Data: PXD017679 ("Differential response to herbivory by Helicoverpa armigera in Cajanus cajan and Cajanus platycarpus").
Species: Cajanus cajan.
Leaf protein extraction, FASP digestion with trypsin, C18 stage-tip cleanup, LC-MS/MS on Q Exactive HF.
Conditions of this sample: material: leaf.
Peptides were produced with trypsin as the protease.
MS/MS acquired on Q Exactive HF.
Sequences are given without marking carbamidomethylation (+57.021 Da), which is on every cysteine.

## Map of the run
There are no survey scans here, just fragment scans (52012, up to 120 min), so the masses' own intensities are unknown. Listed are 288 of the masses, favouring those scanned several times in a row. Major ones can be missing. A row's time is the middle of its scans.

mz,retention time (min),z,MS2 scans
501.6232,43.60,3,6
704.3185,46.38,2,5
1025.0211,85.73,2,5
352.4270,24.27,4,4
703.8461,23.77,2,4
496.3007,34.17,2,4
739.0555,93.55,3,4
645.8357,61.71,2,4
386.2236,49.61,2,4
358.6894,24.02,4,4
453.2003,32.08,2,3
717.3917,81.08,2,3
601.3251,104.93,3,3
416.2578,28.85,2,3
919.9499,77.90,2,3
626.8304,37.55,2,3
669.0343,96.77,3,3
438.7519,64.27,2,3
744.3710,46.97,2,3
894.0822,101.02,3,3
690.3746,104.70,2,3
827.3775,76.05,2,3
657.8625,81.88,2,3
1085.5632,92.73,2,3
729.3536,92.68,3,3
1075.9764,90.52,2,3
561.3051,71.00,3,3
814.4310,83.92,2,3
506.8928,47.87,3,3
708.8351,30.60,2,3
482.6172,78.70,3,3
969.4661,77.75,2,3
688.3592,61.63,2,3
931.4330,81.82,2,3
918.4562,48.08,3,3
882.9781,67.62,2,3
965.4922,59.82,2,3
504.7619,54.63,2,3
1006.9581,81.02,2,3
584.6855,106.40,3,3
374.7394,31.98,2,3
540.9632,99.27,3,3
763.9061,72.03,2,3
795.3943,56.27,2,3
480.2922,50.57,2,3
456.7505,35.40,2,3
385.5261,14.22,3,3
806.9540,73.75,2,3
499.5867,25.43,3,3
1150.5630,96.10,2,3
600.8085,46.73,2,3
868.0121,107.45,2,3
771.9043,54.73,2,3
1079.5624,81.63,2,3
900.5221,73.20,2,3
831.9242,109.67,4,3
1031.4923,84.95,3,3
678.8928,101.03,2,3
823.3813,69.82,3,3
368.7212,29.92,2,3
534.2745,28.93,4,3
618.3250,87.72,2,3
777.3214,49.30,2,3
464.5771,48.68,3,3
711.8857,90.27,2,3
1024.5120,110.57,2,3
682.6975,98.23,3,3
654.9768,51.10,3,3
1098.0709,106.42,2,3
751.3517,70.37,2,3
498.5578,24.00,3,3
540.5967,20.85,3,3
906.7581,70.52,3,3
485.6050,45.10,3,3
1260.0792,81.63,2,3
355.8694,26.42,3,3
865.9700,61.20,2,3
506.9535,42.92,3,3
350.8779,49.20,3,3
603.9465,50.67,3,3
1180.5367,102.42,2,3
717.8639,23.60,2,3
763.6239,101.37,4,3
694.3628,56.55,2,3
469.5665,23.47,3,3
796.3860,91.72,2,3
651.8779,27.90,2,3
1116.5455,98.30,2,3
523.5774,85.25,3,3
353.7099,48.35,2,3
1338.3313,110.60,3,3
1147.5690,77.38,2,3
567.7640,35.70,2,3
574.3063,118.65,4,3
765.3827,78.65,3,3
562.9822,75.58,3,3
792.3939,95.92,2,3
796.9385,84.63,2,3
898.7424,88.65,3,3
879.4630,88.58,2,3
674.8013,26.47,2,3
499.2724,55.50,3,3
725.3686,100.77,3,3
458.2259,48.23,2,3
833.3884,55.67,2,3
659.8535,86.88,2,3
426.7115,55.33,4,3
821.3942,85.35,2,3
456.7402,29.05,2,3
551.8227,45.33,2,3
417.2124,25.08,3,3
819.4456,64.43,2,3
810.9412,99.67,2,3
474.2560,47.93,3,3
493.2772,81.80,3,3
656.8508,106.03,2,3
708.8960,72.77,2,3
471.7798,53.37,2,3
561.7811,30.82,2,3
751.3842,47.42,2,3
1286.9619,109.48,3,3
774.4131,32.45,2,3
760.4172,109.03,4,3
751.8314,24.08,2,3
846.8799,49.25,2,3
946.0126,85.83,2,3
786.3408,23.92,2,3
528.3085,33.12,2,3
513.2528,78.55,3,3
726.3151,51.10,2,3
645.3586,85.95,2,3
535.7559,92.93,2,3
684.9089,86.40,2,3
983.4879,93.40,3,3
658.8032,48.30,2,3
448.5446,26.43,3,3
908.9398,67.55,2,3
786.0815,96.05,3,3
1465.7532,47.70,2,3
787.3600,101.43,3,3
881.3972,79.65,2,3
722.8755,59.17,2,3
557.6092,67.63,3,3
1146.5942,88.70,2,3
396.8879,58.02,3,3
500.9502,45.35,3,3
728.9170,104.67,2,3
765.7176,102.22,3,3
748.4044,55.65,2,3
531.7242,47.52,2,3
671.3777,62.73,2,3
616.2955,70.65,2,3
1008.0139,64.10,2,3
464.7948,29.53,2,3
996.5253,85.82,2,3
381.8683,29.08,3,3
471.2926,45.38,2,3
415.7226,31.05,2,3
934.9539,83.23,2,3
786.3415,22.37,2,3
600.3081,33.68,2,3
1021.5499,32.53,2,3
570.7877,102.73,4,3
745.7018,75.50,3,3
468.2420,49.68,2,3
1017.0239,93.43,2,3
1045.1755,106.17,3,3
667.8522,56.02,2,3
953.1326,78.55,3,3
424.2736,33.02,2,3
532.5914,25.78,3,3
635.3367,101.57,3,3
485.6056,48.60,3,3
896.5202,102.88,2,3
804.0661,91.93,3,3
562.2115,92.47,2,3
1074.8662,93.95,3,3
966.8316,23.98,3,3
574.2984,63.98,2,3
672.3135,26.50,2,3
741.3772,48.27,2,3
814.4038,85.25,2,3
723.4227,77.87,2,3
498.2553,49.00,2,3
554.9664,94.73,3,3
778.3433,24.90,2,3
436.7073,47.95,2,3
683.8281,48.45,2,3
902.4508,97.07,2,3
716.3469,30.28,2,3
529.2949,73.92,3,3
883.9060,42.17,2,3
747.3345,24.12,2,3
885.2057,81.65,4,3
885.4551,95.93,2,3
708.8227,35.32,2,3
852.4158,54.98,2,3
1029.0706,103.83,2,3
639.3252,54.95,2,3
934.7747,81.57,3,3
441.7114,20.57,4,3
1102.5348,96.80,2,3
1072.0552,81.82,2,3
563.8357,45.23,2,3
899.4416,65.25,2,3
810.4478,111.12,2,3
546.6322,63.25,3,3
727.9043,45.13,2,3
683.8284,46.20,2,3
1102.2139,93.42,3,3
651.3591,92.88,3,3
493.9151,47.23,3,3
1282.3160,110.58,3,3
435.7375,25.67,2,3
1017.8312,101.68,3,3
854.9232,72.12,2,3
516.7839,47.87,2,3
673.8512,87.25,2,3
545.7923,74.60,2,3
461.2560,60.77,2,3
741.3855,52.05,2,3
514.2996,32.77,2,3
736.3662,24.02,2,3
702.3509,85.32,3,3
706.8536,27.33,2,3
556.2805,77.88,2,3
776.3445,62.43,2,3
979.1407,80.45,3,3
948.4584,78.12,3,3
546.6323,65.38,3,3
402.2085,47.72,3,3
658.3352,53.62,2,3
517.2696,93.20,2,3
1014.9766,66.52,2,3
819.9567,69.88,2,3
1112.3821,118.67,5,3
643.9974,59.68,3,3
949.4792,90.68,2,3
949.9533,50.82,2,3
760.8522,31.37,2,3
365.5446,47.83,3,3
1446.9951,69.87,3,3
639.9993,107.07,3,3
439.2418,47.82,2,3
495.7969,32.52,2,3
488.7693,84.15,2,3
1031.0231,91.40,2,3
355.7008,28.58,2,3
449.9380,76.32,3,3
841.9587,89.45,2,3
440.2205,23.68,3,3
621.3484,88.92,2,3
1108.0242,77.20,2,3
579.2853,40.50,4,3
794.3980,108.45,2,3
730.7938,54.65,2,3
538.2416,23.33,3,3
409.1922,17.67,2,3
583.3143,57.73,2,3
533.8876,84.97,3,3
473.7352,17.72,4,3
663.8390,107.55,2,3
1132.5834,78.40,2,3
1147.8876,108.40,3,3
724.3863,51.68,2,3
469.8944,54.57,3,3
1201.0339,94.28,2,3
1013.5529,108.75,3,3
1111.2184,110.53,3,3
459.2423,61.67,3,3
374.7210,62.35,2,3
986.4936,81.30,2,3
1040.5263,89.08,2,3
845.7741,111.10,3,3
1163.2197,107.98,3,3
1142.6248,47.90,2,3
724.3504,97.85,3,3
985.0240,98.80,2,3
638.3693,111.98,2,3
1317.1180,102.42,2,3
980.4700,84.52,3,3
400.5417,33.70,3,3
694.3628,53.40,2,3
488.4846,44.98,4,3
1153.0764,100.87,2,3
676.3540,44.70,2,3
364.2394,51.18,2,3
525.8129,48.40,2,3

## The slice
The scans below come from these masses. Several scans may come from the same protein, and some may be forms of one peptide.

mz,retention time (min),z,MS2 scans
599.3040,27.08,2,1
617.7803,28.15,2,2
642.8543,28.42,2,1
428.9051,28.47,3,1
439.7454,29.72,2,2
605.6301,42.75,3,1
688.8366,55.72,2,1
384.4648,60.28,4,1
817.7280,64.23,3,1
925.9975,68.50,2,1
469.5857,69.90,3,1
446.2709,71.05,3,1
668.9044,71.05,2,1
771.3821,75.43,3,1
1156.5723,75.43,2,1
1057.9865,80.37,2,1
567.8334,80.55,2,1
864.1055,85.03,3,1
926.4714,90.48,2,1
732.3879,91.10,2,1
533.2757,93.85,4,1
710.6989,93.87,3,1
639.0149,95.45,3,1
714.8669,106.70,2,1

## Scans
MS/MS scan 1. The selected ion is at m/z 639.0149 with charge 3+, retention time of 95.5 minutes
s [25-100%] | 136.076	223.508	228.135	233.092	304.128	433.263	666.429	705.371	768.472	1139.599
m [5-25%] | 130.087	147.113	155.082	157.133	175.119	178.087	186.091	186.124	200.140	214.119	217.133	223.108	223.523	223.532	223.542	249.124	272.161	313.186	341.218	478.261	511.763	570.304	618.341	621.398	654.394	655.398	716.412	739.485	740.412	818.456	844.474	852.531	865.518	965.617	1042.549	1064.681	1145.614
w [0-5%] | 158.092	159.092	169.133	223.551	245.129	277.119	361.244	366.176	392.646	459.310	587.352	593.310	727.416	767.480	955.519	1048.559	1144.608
Top hit: YSALLNIPSHLSAVMAAR isolated at M+1 0.90
Protein: soluble epoxide hydrolase (KK1_031316, A0A151RX11)
Explained peaks:
m/z 175.119: y1
m/z 618.341: y6
m/z 705.371: y7
m/z 818.456: y8
m/z 955.519: y9
m/z 478.261: y9 2+
m/z 1042.549: y10
m/z 1139.599: y11
m/z 570.304: y11 2+
m/z 740.412: y14 2+
m/z 158.092: y1-NH3
m/z 233.092: b2-H2O
m/z 304.128: b3-H2O
m/z 223.108: a2
m/z 200.140: LN-CO internal
m/z 228.135: LN internal
m/z 272.161: SAL internal
m/z 341.218: LLN internal
m/z 136.076: imm Y

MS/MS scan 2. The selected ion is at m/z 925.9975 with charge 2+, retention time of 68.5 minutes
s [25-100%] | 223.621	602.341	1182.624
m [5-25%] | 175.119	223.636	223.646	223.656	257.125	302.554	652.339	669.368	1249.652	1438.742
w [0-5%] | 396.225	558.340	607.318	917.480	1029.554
Top hit: KGVQGAQPGPTLDWIQR 0.90
Protein: Serine/threonine-protein kinase PBS1 (KK1_008126, A0A151U808)
Explained peaks:
m/z 175.119: y1
m/z 602.341: y4
m/z 1182.624: y10
m/z 1438.742: y13
m/z 669.368: b7
m/z 1249.652: b13
m/z 396.225: b4-NH3
m/z 652.339: b7-NH3
m/z 917.480: precursor-NH3 2+
m/z 257.125: QGA internal

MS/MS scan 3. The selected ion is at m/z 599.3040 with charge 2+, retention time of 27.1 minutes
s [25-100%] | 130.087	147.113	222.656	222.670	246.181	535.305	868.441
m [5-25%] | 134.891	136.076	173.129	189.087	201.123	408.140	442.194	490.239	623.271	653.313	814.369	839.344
Top hit: LSESKDYEVK 0.95
Protein: soluble epoxide hydrolase (KK1_031316, A0A151RX11)
Explained peaks:
m/z 147.113: y1
m/z 246.181: y2
m/z 653.313: y5
m/z 868.441: y7
m/z 201.123: b2
m/z 130.087: y1-NH3
m/z 490.239: y8-H2O 2+
m/z 173.129: a2
m/z 408.140: DYE internal
m/z 136.076: imm Y

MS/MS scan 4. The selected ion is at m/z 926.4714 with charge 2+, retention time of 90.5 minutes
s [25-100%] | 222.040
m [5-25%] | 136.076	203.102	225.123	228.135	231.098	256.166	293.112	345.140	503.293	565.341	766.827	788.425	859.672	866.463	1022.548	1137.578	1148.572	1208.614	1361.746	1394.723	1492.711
Top hit: TENLSVADGVETAFTGLK 0.90
Protein: Eukaryotic translation initiation factor 2 subunit beta (KK1_005591, A0A151U156)
Explained peaks:
m/z 866.463: y8
m/z 1022.548: y10
m/z 1137.578: y11
m/z 1208.614: y12
m/z 1394.723: y14
m/z 231.098: b2
m/z 345.140: b3
m/z 203.102: a2

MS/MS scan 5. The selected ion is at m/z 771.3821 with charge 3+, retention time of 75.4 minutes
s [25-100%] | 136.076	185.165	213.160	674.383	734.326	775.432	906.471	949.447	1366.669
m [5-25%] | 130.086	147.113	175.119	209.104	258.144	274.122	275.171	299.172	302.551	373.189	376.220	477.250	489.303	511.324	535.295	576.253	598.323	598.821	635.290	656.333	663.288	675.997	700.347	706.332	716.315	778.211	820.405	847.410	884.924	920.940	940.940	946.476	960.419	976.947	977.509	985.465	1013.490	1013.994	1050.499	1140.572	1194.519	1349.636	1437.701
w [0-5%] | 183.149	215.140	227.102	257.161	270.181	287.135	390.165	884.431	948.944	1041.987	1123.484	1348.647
Top hit: VLGTFGYHAPEYAMTGQLTQK 0.98
Protein: Serine/threonine-protein kinase PBS1 (KK1_008126, A0A151U808)
Explained peaks:
m/z 147.113: y1
m/z 275.171: y2
m/z 376.220: y3
m/z 489.303: y4
m/z 674.383: y6
m/z 775.432: y7
m/z 906.471: y8
m/z 977.509: y9
m/z 1140.572: y10
m/z 1366.669: y12
m/z 1437.701: y13
m/z 1050.499: y19 2+
m/z 213.160: b2
m/z 270.181: b3
m/z 946.476: b9
m/z 130.086: y1-NH3
m/z 257.161: y2-H2O
m/z 258.144: y2-NH3
m/z 1348.647: y12-H2O
m/z 1349.636: y12-NH3
m/z 1041.987: y19-NH3 2+
m/z 185.165: a2
m/z 209.104: HA internal
m/z 215.140: LT internal
m/z 227.102: PE internal
m/z 287.135: TGQ internal
m/z 299.172: GQL internal
m/z 390.165: PEY internal
m/z 136.076: imm Y

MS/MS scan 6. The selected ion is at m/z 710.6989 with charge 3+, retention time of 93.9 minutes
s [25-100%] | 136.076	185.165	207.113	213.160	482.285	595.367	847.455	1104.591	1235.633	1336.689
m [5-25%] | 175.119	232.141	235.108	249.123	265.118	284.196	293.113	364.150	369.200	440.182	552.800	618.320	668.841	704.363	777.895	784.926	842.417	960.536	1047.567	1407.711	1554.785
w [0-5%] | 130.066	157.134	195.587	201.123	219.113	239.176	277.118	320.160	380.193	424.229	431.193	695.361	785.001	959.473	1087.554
Top hit: VLAYEFATMGSLHDILHGR 0.99
Protein: Serine/threonine-protein kinase PBS1 (KK1_008126, A0A151U808)
Explained peaks:
m/z 175.119: y1
m/z 232.141: y2
m/z 369.200: y3
m/z 482.285: y4
m/z 595.367: y5
m/z 847.455: y7
m/z 424.229: y7 2+
m/z 960.536: y8
m/z 1047.567: y9
m/z 1104.591: y10
m/z 552.800: y10 2+
m/z 1235.633: y11
m/z 618.320: y11 2+
m/z 1336.689: y12
m/z 668.841: y12 2+
m/z 1407.711: y13
m/z 704.363: y13 2+
m/z 1554.785: y14
m/z 777.895: y14 2+
m/z 842.417: y15 2+
m/z 959.473: y17 2+
m/z 213.160: b2
m/z 284.196: b3
m/z 1087.554: y10-NH3
m/z 695.361: y13-H2O 2+
m/z 185.165: a2
m/z 201.123: SL internal
m/z 207.113: AY-CO internal
m/z 219.113: FA internal
m/z 235.108: AY internal
m/z 249.123: EF-CO internal
m/z 265.118: YE-CO internal
m/z 277.118: EF internal
m/z 293.113: YE internal
m/z 320.160: FAT internal
m/z 364.150: AYE internal
m/z 440.182: YEF internal
m/z 136.076: imm Y

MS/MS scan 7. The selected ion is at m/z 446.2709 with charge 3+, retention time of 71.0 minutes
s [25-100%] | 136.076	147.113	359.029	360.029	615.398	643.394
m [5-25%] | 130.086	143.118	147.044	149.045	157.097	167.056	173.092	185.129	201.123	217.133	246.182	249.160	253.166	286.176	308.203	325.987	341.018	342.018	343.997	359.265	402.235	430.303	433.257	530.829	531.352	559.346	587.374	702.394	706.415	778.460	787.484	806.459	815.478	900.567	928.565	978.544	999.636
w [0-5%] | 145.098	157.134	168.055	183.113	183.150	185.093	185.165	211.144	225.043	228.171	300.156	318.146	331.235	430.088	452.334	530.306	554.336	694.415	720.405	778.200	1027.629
Top hit: YLRPLYTALVK 0.99
Protein: soluble epoxide hydrolase (KK1_031316, A0A151RX11)
Explained peaks:
m/z 147.113: y1
m/z 246.182: y2
m/z 359.265: y3
m/z 430.303: y4
m/z 531.352: y5
m/z 694.415: y6
m/z 530.829: y9 2+
m/z 587.374: y10 2+
m/z 433.257: b3
m/z 217.133: b3 2+
m/z 530.306: b4
m/z 643.394: b5
m/z 806.459: b6
m/z 978.544: b8
m/z 130.086: y1-NH3
m/z 228.171: y2-H2O
m/z 249.160: a2
m/z 615.398: a5
m/z 778.460: a6
m/z 145.098: TA-CO internal
m/z 157.134: AL-CO internal
m/z 173.092: TA internal
m/z 183.150: PL-CO internal
m/z 185.129: AL internal
m/z 211.144: PL internal
m/z 286.176: TAL internal
m/z 136.076: imm Y

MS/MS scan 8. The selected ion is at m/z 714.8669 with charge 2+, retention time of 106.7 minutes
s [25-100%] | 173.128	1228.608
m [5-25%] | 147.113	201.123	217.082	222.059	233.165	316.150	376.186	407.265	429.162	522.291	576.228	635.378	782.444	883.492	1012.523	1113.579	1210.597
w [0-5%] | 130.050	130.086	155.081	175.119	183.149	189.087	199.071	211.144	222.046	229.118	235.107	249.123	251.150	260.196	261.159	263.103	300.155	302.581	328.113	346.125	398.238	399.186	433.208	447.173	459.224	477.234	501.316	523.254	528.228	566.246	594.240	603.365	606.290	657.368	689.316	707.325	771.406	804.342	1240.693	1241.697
Top hit: SIDTETFIDFLK 0.99
Protein: soluble epoxide hydrolase (KK1_031316, A0A151RX11)
Explained peaks:
m/z 147.113: y1
m/z 260.196: y2
m/z 407.265: y3
m/z 522.291: y4
m/z 635.378: y5
m/z 782.444: y6
m/z 883.492: y7
m/z 1113.579: y9
m/z 1228.608: y10
m/z 201.123: b2
m/z 316.150: b3
m/z 130.086: y1-NH3
m/z 1210.597: y10-H2O
m/z 606.290: y10-NH3 2+
m/z 399.186: b4-H2O
m/z 528.228: b5-H2O
m/z 173.128: a2
m/z 189.087: DT-CO internal
m/z 199.071: DT-H2O internal
m/z 217.082: DT internal
m/z 229.118: ID internal
m/z 233.165: FI-CO internal
m/z 235.107: DF-CO internal
m/z 249.123: TF internal
m/z 261.159: FI internal
m/z 263.103: DF internal
m/z 328.113: DTE-H2O internal
m/z 346.125: DTE internal
m/z 376.186: FID internal
m/z 447.173: DTET internal
m/z 477.234: TFID internal
m/z 523.254: FIDF internal

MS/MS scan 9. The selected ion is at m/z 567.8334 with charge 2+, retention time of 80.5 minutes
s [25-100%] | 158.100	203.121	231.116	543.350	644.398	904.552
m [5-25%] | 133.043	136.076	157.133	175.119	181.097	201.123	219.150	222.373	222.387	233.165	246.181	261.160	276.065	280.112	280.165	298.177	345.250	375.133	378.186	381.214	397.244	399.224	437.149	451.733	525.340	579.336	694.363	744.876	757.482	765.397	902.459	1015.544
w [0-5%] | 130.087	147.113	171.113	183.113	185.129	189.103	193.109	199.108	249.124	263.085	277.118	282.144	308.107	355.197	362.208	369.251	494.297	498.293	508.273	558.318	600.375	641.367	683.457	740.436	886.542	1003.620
Top hit: MVFLTPTVVK 0.99
Protein: soluble epoxide hydrolase (KK1_031316, A0A151RX11)
Explained peaks:
m/z 147.113: y1
m/z 246.181: y2
m/z 345.250: y3
m/z 543.350: y5
m/z 644.398: y6
m/z 757.482: y7
m/z 904.552: y8
m/z 1003.620: y9
m/z 231.116: b2
m/z 378.186: b3
m/z 130.087: y1-NH3
m/z 525.340: y5-H2O
m/z 886.542: y8-H2O
m/z 203.121: a2
m/z 171.113: TP-CO internal
m/z 181.097: TP-H2O internal
m/z 183.113: TV-H2O internal
m/z 199.108: TP internal
m/z 201.123: TV internal
m/z 233.165: FL-CO internal
m/z 261.160: FL internal
m/z 280.165: PTV-H2O internal
m/z 298.177: PTV internal
m/z 362.208: FLT internal
m/z 397.244: PTVV internal
m/z 399.224: TPTV internal

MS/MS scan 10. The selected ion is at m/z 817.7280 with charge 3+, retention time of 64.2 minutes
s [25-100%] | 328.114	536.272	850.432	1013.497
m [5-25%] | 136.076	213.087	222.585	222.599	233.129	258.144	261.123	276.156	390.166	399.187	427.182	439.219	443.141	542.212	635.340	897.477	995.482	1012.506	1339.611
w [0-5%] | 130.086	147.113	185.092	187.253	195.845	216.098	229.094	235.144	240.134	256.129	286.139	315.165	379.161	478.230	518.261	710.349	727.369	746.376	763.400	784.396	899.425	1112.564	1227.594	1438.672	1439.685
Top hit: LKNNQEGIDPDDVYSQVPYEK 0.99
Protein: soluble epoxide hydrolase (KK1_031316, A0A151RX11)
Explained peaks:
m/z 147.113: y1
m/z 276.156: y2
m/z 439.219: y3
m/z 536.272: y4
m/z 635.340: y5
m/z 763.400: y6
m/z 850.432: y7
m/z 1013.497: y8
m/z 1112.564: y9
m/z 1227.594: y10
m/z 727.369: b6
m/z 784.396: b7
m/z 897.477: b8
m/z 1012.506: b9
m/z 1339.611: b12
m/z 1438.672: b13
m/z 130.086: y1-NH3
m/z 258.144: y2-H2O
m/z 518.261: y4-H2O
m/z 746.376: y6-NH3
m/z 710.349: b6-NH3
m/z 995.482: b9-NH3
m/z 185.092: DP-CO internal
m/z 213.087: DP internal
m/z 216.098: SQ internal
m/z 229.094: NN internal
m/z 233.129: PY-CO internal
m/z 261.123: PY internal
m/z 286.139: GID internal
m/z 315.165: SQV internal
m/z 328.114: DPD internal
m/z 379.161: YSQ internal
m/z 390.166: PYE internal
m/z 427.182: PDDV internal
m/z 443.141: DPDD internal
m/z 478.230: VYSQ internal
m/z 136.076: imm Y
m/z 1439.685: b13 isotope

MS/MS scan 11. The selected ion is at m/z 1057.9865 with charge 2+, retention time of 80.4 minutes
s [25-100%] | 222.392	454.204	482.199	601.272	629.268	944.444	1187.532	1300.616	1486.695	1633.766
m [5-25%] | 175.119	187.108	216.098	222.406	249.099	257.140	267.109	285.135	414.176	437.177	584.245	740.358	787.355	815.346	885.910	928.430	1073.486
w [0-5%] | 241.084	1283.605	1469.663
Top hit: TNEHFWLNEGFTTYAER 0.99
Protein: soluble epoxide hydrolase (KK1_031316, A0A151RX11)
Explained peaks:
m/z 175.119: y1
m/z 740.358: y6
m/z 944.444: y8
m/z 1073.486: y9
m/z 1187.532: y10
m/z 1300.616: y11
m/z 1486.695: y12
m/z 1633.766: y13
m/z 885.910: y14 2+
m/z 216.098: b2
m/z 482.199: b4
m/z 629.268: b5
m/z 815.346: b6
m/z 928.430: b7
m/z 1469.663: y12-NH3
m/z 454.204: a4
m/z 601.272: a5
m/z 787.355: a6
m/z 249.099: EH-H2O internal
m/z 257.140: HF-CO internal
m/z 267.109: EH internal
m/z 285.135: HF internal
m/z 414.176: EHF internal

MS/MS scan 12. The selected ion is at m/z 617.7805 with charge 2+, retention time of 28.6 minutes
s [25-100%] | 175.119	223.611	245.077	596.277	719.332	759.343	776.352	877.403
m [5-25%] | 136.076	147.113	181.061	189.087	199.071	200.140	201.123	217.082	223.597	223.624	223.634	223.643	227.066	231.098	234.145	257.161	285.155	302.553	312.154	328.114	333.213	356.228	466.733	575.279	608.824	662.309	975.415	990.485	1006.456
Top hit: unassigned

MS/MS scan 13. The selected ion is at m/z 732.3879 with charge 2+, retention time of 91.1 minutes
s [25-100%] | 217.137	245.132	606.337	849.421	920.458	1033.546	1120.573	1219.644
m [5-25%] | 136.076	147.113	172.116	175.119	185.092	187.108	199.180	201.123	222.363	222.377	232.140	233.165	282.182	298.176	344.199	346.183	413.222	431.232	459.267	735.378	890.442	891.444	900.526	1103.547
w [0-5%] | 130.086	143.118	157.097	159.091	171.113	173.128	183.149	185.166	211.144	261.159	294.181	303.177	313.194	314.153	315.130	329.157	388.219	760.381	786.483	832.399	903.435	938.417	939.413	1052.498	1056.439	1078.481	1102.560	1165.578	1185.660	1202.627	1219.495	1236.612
Top hit: MIVSLANEFINGR 0.99
Protein: soluble epoxide hydrolase (KK1_031316, A0A151RX11)
Explained peaks:
m/z 175.119: y1
m/z 232.140: y2
m/z 346.183: y3
m/z 459.267: y4
m/z 606.337: y5
m/z 735.378: y6
m/z 849.421: y7
m/z 920.458: y8
m/z 1033.546: y9
m/z 1120.573: y10
m/z 1219.644: y11
m/z 245.132: b2
m/z 344.199: b3
m/z 431.232: b4
m/z 329.157: y3-NH3
m/z 832.399: y7-NH3
m/z 903.435: y8-NH3
m/z 1102.560: y10-H2O
m/z 1103.547: y10-NH3
m/z 413.222: b4-H2O
m/z 217.137: a2
m/z 173.128: SL-CO internal
m/z 187.108: VS internal
m/z 201.123: SL internal
m/z 233.165: FI-CO internal
m/z 261.159: FI internal
m/z 315.130: ANE internal

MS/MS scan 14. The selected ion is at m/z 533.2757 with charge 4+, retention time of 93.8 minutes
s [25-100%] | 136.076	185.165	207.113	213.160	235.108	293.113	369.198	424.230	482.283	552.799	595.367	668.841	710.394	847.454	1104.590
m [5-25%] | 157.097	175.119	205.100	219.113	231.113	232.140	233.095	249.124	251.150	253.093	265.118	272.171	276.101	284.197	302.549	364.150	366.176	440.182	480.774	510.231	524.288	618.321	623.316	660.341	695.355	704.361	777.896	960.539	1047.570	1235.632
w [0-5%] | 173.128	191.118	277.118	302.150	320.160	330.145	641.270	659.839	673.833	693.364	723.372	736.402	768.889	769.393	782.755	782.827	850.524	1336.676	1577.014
The same neutral mass as scan 6, at another charge and at about the same time. Recurring here: that scan's y10, y10 2+, y11, y11 2+, y12, y12 2+, y13 2+ and y14 2+.
Top hit: VLAYEFATMGSLHDILHGR 0.99
Protein: Serine/threonine-protein kinase PBS1 (KK1_008126, A0A151U808)
Explained peaks:
m/z 175.119: y1
m/z 232.140: y2
m/z 369.198: y3
m/z 482.283: y4
m/z 595.367: y5
m/z 710.394: y6
m/z 847.454: y7
m/z 424.230: y7 2+
m/z 960.539: y8
m/z 480.774: y8 2+
m/z 1047.570: y9
m/z 524.288: y9 2+
m/z 1104.590: y10
m/z 552.799: y10 2+
m/z 1235.632: y11
m/z 618.321: y11 2+
m/z 1336.676: y12
m/z 668.841: y12 2+
m/z 704.361: y13 2+
m/z 777.896: y14 2+
m/z 213.160: b2
m/z 284.197: b3
m/z 723.372: b6
m/z 693.364: y6-NH3
m/z 659.839: y12-H2O 2+
m/z 695.355: y13-H2O 2+
m/z 768.889: y14-H2O 2+
m/z 185.165: a2
m/z 191.118: FA-CO internal
m/z 205.100: TM-CO internal
m/z 207.113: AY-CO internal
m/z 219.113: FA internal
m/z 233.095: TM internal
m/z 235.108: AY internal
m/z 249.124: EF-CO internal
m/z 251.150: LH internal
m/z 253.093: HD internal
m/z 265.118: YE-CO internal
m/z 276.101: MGS internal
m/z 277.118: EF internal
m/z 293.113: YE internal
m/z 302.150: FAT-H2O internal
m/z 320.160: FAT internal
m/z 364.150: AYE internal
m/z 366.176: LHD internal
m/z 440.182: YEF internal
m/z 136.076: imm Y
m/z 660.341: y12-H2O 2+ isotope
m/z 769.393: y14-H2O 2+ isotope

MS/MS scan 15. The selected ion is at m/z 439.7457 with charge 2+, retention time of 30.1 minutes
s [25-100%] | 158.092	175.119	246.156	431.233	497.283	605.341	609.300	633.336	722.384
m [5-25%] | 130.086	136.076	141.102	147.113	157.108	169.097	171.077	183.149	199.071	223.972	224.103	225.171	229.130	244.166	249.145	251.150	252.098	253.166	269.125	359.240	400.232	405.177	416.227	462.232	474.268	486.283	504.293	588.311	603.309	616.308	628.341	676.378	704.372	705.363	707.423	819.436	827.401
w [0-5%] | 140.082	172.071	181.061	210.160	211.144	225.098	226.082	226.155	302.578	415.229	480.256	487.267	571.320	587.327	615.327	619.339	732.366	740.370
Top hit: RLFSEAR 0.99
Protein: soluble epoxide hydrolase (KK1_031316, A0A151RX11)
Explained peaks:
m/z 175.119: y1
m/z 246.156: y2
m/z 462.232: y4
m/z 609.300: y5
m/z 722.384: y6
m/z 504.293: b4
m/z 633.336: b5
m/z 704.372: b6
m/z 157.108: y1-H2O
m/z 158.092: y1-NH3
m/z 229.130: y2-NH3
m/z 705.363: y6-NH3
m/z 253.166: b2-NH3
m/z 400.232: b3-NH3
m/z 486.283: b4-H2O
m/z 487.267: b4-NH3
m/z 615.327: b5-H2O
m/z 616.308: b5-NH3
m/z 605.341: a5
m/z 676.378: a6
m/z 431.233: precursor-NH3 2+

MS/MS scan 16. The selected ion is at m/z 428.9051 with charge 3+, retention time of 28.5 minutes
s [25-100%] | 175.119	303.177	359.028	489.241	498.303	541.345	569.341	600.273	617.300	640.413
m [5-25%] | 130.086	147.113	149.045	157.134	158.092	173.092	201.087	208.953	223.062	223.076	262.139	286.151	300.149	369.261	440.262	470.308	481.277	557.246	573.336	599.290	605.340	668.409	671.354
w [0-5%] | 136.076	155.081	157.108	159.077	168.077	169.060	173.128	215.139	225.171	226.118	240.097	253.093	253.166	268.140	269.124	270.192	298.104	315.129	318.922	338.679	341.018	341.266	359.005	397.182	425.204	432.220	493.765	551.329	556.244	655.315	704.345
Top hit: RIVEAVQGEQR 0.99
Protein: soluble epoxide hydrolase (KK1_031316, A0A151RX11)
Explained peaks:
m/z 175.119: y1
m/z 303.177: y2
m/z 432.220: y3
m/z 489.241: y4
m/z 617.300: y5
m/z 270.192: b2
m/z 369.261: b3
m/z 498.303: b4
m/z 569.341: b5
m/z 668.409: b6
m/z 157.108: y1-H2O
m/z 158.092: y1-NH3
m/z 286.151: y2-NH3
m/z 599.290: y5-H2O
m/z 600.273: y5-NH3
m/z 300.149: y5-H2O 2+
m/z 253.166: b2-NH3
m/z 481.277: b4-NH3
m/z 551.329: b5-H2O
m/z 341.266: a3
m/z 470.308: a4
m/z 541.345: a5
m/z 640.413: a6
m/z 173.092: EA-CO internal
m/z 201.087: EA internal
m/z 315.129: QGE internal

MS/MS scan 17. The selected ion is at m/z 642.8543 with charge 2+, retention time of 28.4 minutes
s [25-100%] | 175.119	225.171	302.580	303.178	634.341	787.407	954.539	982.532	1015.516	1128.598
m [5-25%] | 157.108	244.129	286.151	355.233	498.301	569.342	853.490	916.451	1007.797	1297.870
The same neutral mass as scan 16, at another charge and at about the same time. Recurring here: scan 16's b4, b5, y1 and y2.
Top hit: RIVEAVQGEQR 0.99
Protein: soluble epoxide hydrolase (KK1_031316, A0A151RX11)
Explained peaks:
m/z 175.119: y1
m/z 303.178: y2
m/z 787.407: y7
m/z 916.451: y8
m/z 1015.516: y9
m/z 1128.598: y10
m/z 498.301: b4
m/z 569.342: b5
m/z 853.490: b8
m/z 982.532: b9
m/z 157.108: y1-H2O
m/z 286.151: y2-NH3
m/z 954.539: a9
m/z 634.341: precursor-NH3 2+

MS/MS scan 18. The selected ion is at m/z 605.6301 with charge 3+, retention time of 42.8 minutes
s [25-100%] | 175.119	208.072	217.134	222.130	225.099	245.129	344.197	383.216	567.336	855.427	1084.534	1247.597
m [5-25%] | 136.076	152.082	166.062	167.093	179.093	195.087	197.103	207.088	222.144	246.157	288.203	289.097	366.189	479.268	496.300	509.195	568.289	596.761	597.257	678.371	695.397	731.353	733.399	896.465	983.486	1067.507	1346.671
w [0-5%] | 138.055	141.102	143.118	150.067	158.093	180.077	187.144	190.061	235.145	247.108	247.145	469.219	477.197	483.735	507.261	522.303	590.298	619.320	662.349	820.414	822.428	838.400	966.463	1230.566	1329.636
Top hit: SHPFVYTQCQAIHAR 0.99
Protein: soluble epoxide hydrolase (KK1_031316, A0A151RX11)
Explained peaks:
m/z 175.119: y1
m/z 246.157: y2
m/z 383.216: y3
m/z 496.300: y4
m/z 567.336: y5
m/z 695.397: y6
m/z 855.427: y7
m/z 983.486: y8
m/z 1084.534: y9
m/z 1247.597: y10
m/z 1346.671: y11
m/z 225.099: b2
m/z 469.219: b4
m/z 568.289: b5
m/z 731.353: b6
m/z 158.093: y1-NH3
m/z 366.189: y3-NH3
m/z 678.371: y6-NH3
m/z 838.400: y7-NH3
m/z 966.463: y8-NH3
m/z 483.735: y8-NH3 2+
m/z 1067.507: y9-NH3
m/z 1230.566: y10-NH3
m/z 1329.636: y11-NH3
m/z 207.088: b2-H2O
m/z 197.103: a2
m/z 217.134: PF-CO internal
m/z 245.129: PF internal
m/z 247.145: FV internal
m/z 289.097: QC internal
m/z 344.197: PFV internal
m/z 507.261: PFVY internal
m/z 136.076: imm Y

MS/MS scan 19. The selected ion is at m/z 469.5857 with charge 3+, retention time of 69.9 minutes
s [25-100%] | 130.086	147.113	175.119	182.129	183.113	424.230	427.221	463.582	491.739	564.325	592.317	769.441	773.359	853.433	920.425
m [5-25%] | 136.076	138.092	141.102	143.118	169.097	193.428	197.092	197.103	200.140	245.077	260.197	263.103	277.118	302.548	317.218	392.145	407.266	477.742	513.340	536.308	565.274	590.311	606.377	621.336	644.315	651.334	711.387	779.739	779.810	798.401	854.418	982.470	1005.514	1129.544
Top hit: QVGRPAFDEFLK 0.99
Protein: soluble epoxide hydrolase (KK1_031316, A0A151RX11)
Explained peaks:
m/z 147.113: y1
m/z 260.197: y2
m/z 407.266: y3
m/z 536.308: y4
m/z 651.334: y5
m/z 798.401: y6
m/z 590.311: y10 2+
m/z 130.086: y1-NH3
m/z 424.230: b4-NH3
m/z 592.317: b6-NH3
m/z 853.433: b8-H2O
m/z 854.418: b8-NH3
m/z 427.221: b8-H2O 2+
m/z 982.470: b9-H2O
m/z 491.739: b9-H2O 2+
m/z 1129.544: b10-H2O
m/z 565.274: b10-H2O 2+
m/z 200.140: a2
m/z 463.582: precursor-H2O 3+
m/z 141.102: PA-CO internal
m/z 169.097: PA internal
m/z 245.077: DE internal
m/z 263.103: FD internal
m/z 277.118: EF internal
m/z 392.145: FDE internal

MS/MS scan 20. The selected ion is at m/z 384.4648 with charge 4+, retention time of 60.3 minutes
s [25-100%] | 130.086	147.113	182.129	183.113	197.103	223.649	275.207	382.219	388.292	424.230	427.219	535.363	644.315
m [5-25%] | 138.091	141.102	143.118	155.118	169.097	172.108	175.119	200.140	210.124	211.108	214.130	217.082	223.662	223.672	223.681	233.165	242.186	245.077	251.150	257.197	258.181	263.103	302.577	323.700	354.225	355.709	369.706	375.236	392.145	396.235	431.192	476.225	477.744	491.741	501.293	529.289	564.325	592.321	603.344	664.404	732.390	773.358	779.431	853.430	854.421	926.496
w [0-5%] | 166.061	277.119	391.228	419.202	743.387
Compared with scan 19, the neutral mass is about 128.09 Da heavier. Recurring here: scan 19's y1. Moved by the same mass: that scan's y2 to 388.292 (y3 here), y3 to 535.363 (y4 here), y4 to 664.404 (y5 here), y5 to 779.431 (y6 here), y6 to 926.496 (y7 here).
Top hit: QVGRPAFDEFLKK 0.99
Protein: soluble epoxide hydrolase (KK1_031316, A0A151RX11)
Explained peaks:
m/z 147.113: y1
m/z 275.207: y2
m/z 388.292: y3
m/z 535.363: y4
m/z 664.404: y5
m/z 779.431: y6
m/z 926.496: y7
m/z 130.086: y1-NH3
m/z 257.197: y2-H2O
m/z 258.181: y2-NH3
m/z 323.700: y5-H2O 2+
m/z 210.124: b2-H2O
m/z 211.108: b2-NH3
m/z 424.230: b4-NH3
m/z 592.321: b6-NH3
m/z 369.706: b7-H2O 2+
m/z 853.430: b8-H2O
m/z 854.421: b8-NH3
m/z 427.219: b8-H2O 2+
m/z 491.741: b9-H2O 2+
m/z 200.140: a2
m/z 141.102: PA-CO internal
m/z 169.097: PA internal
m/z 214.130: GR internal
m/z 217.082: DE-CO internal
m/z 242.186: LK internal
m/z 245.077: DE internal
m/z 263.103: FD internal
m/z 277.119: EF internal
m/z 382.219: GRPA internal
m/z 392.145: FDE internal
m/z 431.192: PAFD internal

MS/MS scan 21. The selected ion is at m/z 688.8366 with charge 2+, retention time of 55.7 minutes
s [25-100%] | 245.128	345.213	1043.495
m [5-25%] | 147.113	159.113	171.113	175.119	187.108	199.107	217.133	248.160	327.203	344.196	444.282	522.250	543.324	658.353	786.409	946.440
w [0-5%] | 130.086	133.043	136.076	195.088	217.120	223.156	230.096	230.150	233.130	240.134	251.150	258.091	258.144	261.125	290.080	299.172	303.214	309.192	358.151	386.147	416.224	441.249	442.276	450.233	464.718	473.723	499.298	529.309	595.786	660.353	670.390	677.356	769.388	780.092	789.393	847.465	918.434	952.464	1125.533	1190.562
Top hit: SVFPCQDTPAVR 0.99
Protein: soluble epoxide hydrolase (KK1_031316, A0A151RX11)
Explained peaks:
m/z 175.119: y1
m/z 442.276: y4
m/z 543.324: y5
m/z 658.353: y6
m/z 786.409: y7
m/z 946.440: y8
m/z 473.723: y8 2+
m/z 1043.495: y9
m/z 522.250: y9 2+
m/z 1190.562: y10
m/z 595.786: y10 2+
m/z 187.108: b2
m/z 769.388: y7-NH3
m/z 464.718: y8-H2O 2+
m/z 159.113: a2
m/z 344.196: VFP internal
m/z 386.147: PCQ internal
m/z 133.043: imm C(cam)

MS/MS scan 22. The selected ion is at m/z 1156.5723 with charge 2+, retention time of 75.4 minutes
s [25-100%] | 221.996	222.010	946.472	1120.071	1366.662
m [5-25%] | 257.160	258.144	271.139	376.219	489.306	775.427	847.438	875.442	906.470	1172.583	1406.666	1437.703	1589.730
The same neutral mass as scan 5, in a different charge state and at about the same time. The peaks in common include that scan's b9, y3, y4, y7, y8, y12 and y13.
Top hit: VLGTFGYHAPEYAMTGQLTQK 0.90
Protein: Serine/threonine-protein kinase PBS1 (KK1_008126, A0A151U808)
Explained peaks:
m/z 376.219: y3
m/z 489.306: y4
m/z 775.427: y7
m/z 906.470: y8
m/z 1366.662: y12
m/z 1437.703: y13
m/z 875.442: b8
m/z 946.472: b9
m/z 1172.583: b11
m/z 1406.666: b13
m/z 257.160: y2-H2O
m/z 258.144: y2-NH3

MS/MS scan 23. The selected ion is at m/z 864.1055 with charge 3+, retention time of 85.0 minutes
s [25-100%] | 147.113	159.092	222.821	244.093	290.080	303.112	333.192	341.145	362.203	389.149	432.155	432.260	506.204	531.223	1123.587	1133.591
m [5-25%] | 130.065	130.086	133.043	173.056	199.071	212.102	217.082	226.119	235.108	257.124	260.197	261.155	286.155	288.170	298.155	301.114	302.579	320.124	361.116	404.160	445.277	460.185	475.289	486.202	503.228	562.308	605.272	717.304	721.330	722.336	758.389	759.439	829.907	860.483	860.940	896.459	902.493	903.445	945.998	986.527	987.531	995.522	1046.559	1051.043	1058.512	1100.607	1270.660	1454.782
Top hit: GDATGAQVVAHELAHSWTGNLITNK 0.99
Protein: soluble epoxide hydrolase (KK1_031316, A0A151RX11)
Explained peaks:
m/z 147.113: y1
m/z 261.155: y2
m/z 362.203: y3
m/z 475.289: y4
m/z 759.439: y7
m/z 860.483: y8
m/z 1046.559: y9
m/z 1133.591: y10
m/z 1270.660: y11
m/z 1454.782: y13
m/z 860.940: y15 2+
m/z 896.459: y16 2+
m/z 945.998: y17 2+
m/z 995.522: y18 2+
m/z 1123.587: y21 2+
m/z 173.056: b2
m/z 244.093: b3
m/z 1058.512: b21 2+
m/z 130.086: y1-NH3
m/z 986.527: y18-H2O 2+
m/z 1051.043: y19-NH3 2+
m/z 257.124: GAQ internal
m/z 159.092: imm W

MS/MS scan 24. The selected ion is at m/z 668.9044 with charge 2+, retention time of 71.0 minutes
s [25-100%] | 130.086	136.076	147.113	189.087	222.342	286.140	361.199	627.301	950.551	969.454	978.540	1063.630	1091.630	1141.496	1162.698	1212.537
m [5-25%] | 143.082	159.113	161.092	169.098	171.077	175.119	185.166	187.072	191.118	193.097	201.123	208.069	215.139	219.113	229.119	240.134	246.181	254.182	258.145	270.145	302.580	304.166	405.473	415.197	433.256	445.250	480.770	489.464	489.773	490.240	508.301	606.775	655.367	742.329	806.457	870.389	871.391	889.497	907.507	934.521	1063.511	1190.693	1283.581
Same neutral mass as scan 7, at another charge and at about the same time. The peaks in common include that scan's b3, b6, b8, y1 and y2.
Top hit: YLRPLYTALVK 0.99
Protein: soluble epoxide hydrolase (KK1_031316, A0A151RX11)
Explained peaks:
m/z 147.113: y1
m/z 246.181: y2
m/z 433.256: b3
m/z 806.457: b6
m/z 907.507: b7
m/z 978.540: b8
m/z 489.773: b8 2+
m/z 1091.630: b9
m/z 1190.693: b10
m/z 130.086: y1-NH3
m/z 889.497: b7-H2O
m/z 445.250: b7-H2O 2+
m/z 480.770: b8-H2O 2+
m/z 950.551: a8
m/z 1063.630: a9
m/z 1162.698: a10
m/z 136.076: imm Y
Apparently also in the isolation window: TSVEGVFAAGDVQDHEWR (3+, m/z 668.31): y1 175.119, b2 189.087, y2 361.199, y3 490.240, y4 627.301, y5 742.329, y6 870.389, y7 969.454, y9 1141.496, y10 1212.537, y11 1283.581

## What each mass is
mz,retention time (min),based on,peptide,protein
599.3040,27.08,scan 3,LSESKDYEVK,soluble epoxide hydrolase (A0A151RX11)
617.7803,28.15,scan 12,unlabelled,-
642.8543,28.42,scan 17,RIVEAVQGEQR,soluble epoxide hydrolase (A0A151RX11)
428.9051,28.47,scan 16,RIVEAVQGEQR,soluble epoxide hydrolase (A0A151RX11)
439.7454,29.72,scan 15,RLFSEAR,soluble epoxide hydrolase (A0A151RX11)
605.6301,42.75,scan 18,SHPFVYTQCQAIHAR,soluble epoxide hydrolase (A0A151RX11)
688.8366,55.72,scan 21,SVFPCQDTPAVR,soluble epoxide hydrolase (A0A151RX11)
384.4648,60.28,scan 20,QVGRPAFDEFLKK,soluble epoxide hydrolase (A0A151RX11)
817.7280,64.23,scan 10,LKNNQEGIDPDDVYSQVPYEK,soluble epoxide hydrolase (A0A151RX11)
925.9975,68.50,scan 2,KGVQGAQPGPTLDWIQR,Serine/threonine-protein kinase PBS1 (A0A151U808)
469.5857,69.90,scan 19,QVGRPAFDEFLK,soluble epoxide hydrolase (A0A151RX11)
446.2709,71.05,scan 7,YLRPLYTALVK,soluble epoxide hydrolase (A0A151RX11)
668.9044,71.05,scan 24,YLRPLYTALVK,soluble epoxide hydrolase (A0A151RX11)
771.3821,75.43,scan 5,VLGTFGYHAPEYAMTGQLTQK,Serine/threonine-protein kinase PBS1 (A0A151U808)
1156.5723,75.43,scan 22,VLGTFGYHAPEYAMTGQLTQK,Serine/threonine-protein kinase PBS1 (A0A151U808)
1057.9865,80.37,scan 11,TNEHFWLNEGFTTYAER,soluble epoxide hydrolase (A0A151RX11)
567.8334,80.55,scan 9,MVFLTPTVVK,soluble epoxide hydrolase (A0A151RX11)
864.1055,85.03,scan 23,GDATGAQVVAHELAHSWTGNLITNK,soluble epoxide hydrolase (A0A151RX11)
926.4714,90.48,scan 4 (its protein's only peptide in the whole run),TENLSVADGVETAFTGLK,Eukaryotic translation initiation factor 2 subunit beta (A0A151U156) (rests on one peptide)
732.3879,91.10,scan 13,MIVSLANEFINGR,soluble epoxide hydrolase (A0A151RX11)
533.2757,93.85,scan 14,VLAYEFATMGSLHDILHGR,Serine/threonine-protein kinase PBS1 (A0A151U808)
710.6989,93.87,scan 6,VLAYEFATMGSLHDILHGR,Serine/threonine-protein kinase PBS1 (A0A151U808)
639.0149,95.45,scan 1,YSALLNIPSHLSAVMAAR isolated at M+1,soluble epoxide hydrolase (A0A151RX11)
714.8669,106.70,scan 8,SIDTETFIDFLK,soluble epoxide hydrolase (A0A151RX11)

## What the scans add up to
- Scans 1, 3, 7, 8, 9, 10, 11, 13, 15, 16, 17, 18, 19, 20, 21, 23 and 24: 15 peptides of soluble epoxide hydrolase (KK1_031316, A0A151RX11). These scans cover residues 122-148, 151-168, 244-306, 334-354, 365-377, 386-397, 432-444, 484-493, 524-534 and 547-553 of its 572 residues.
- Scans 2, 5, 6, 14 and 22: 3 peptides of Serine/threonine-protein kinase PBS1 (KK1_008126, A0A151U808). These scans cover residues 24-59 and 122-142 of its 245 residues.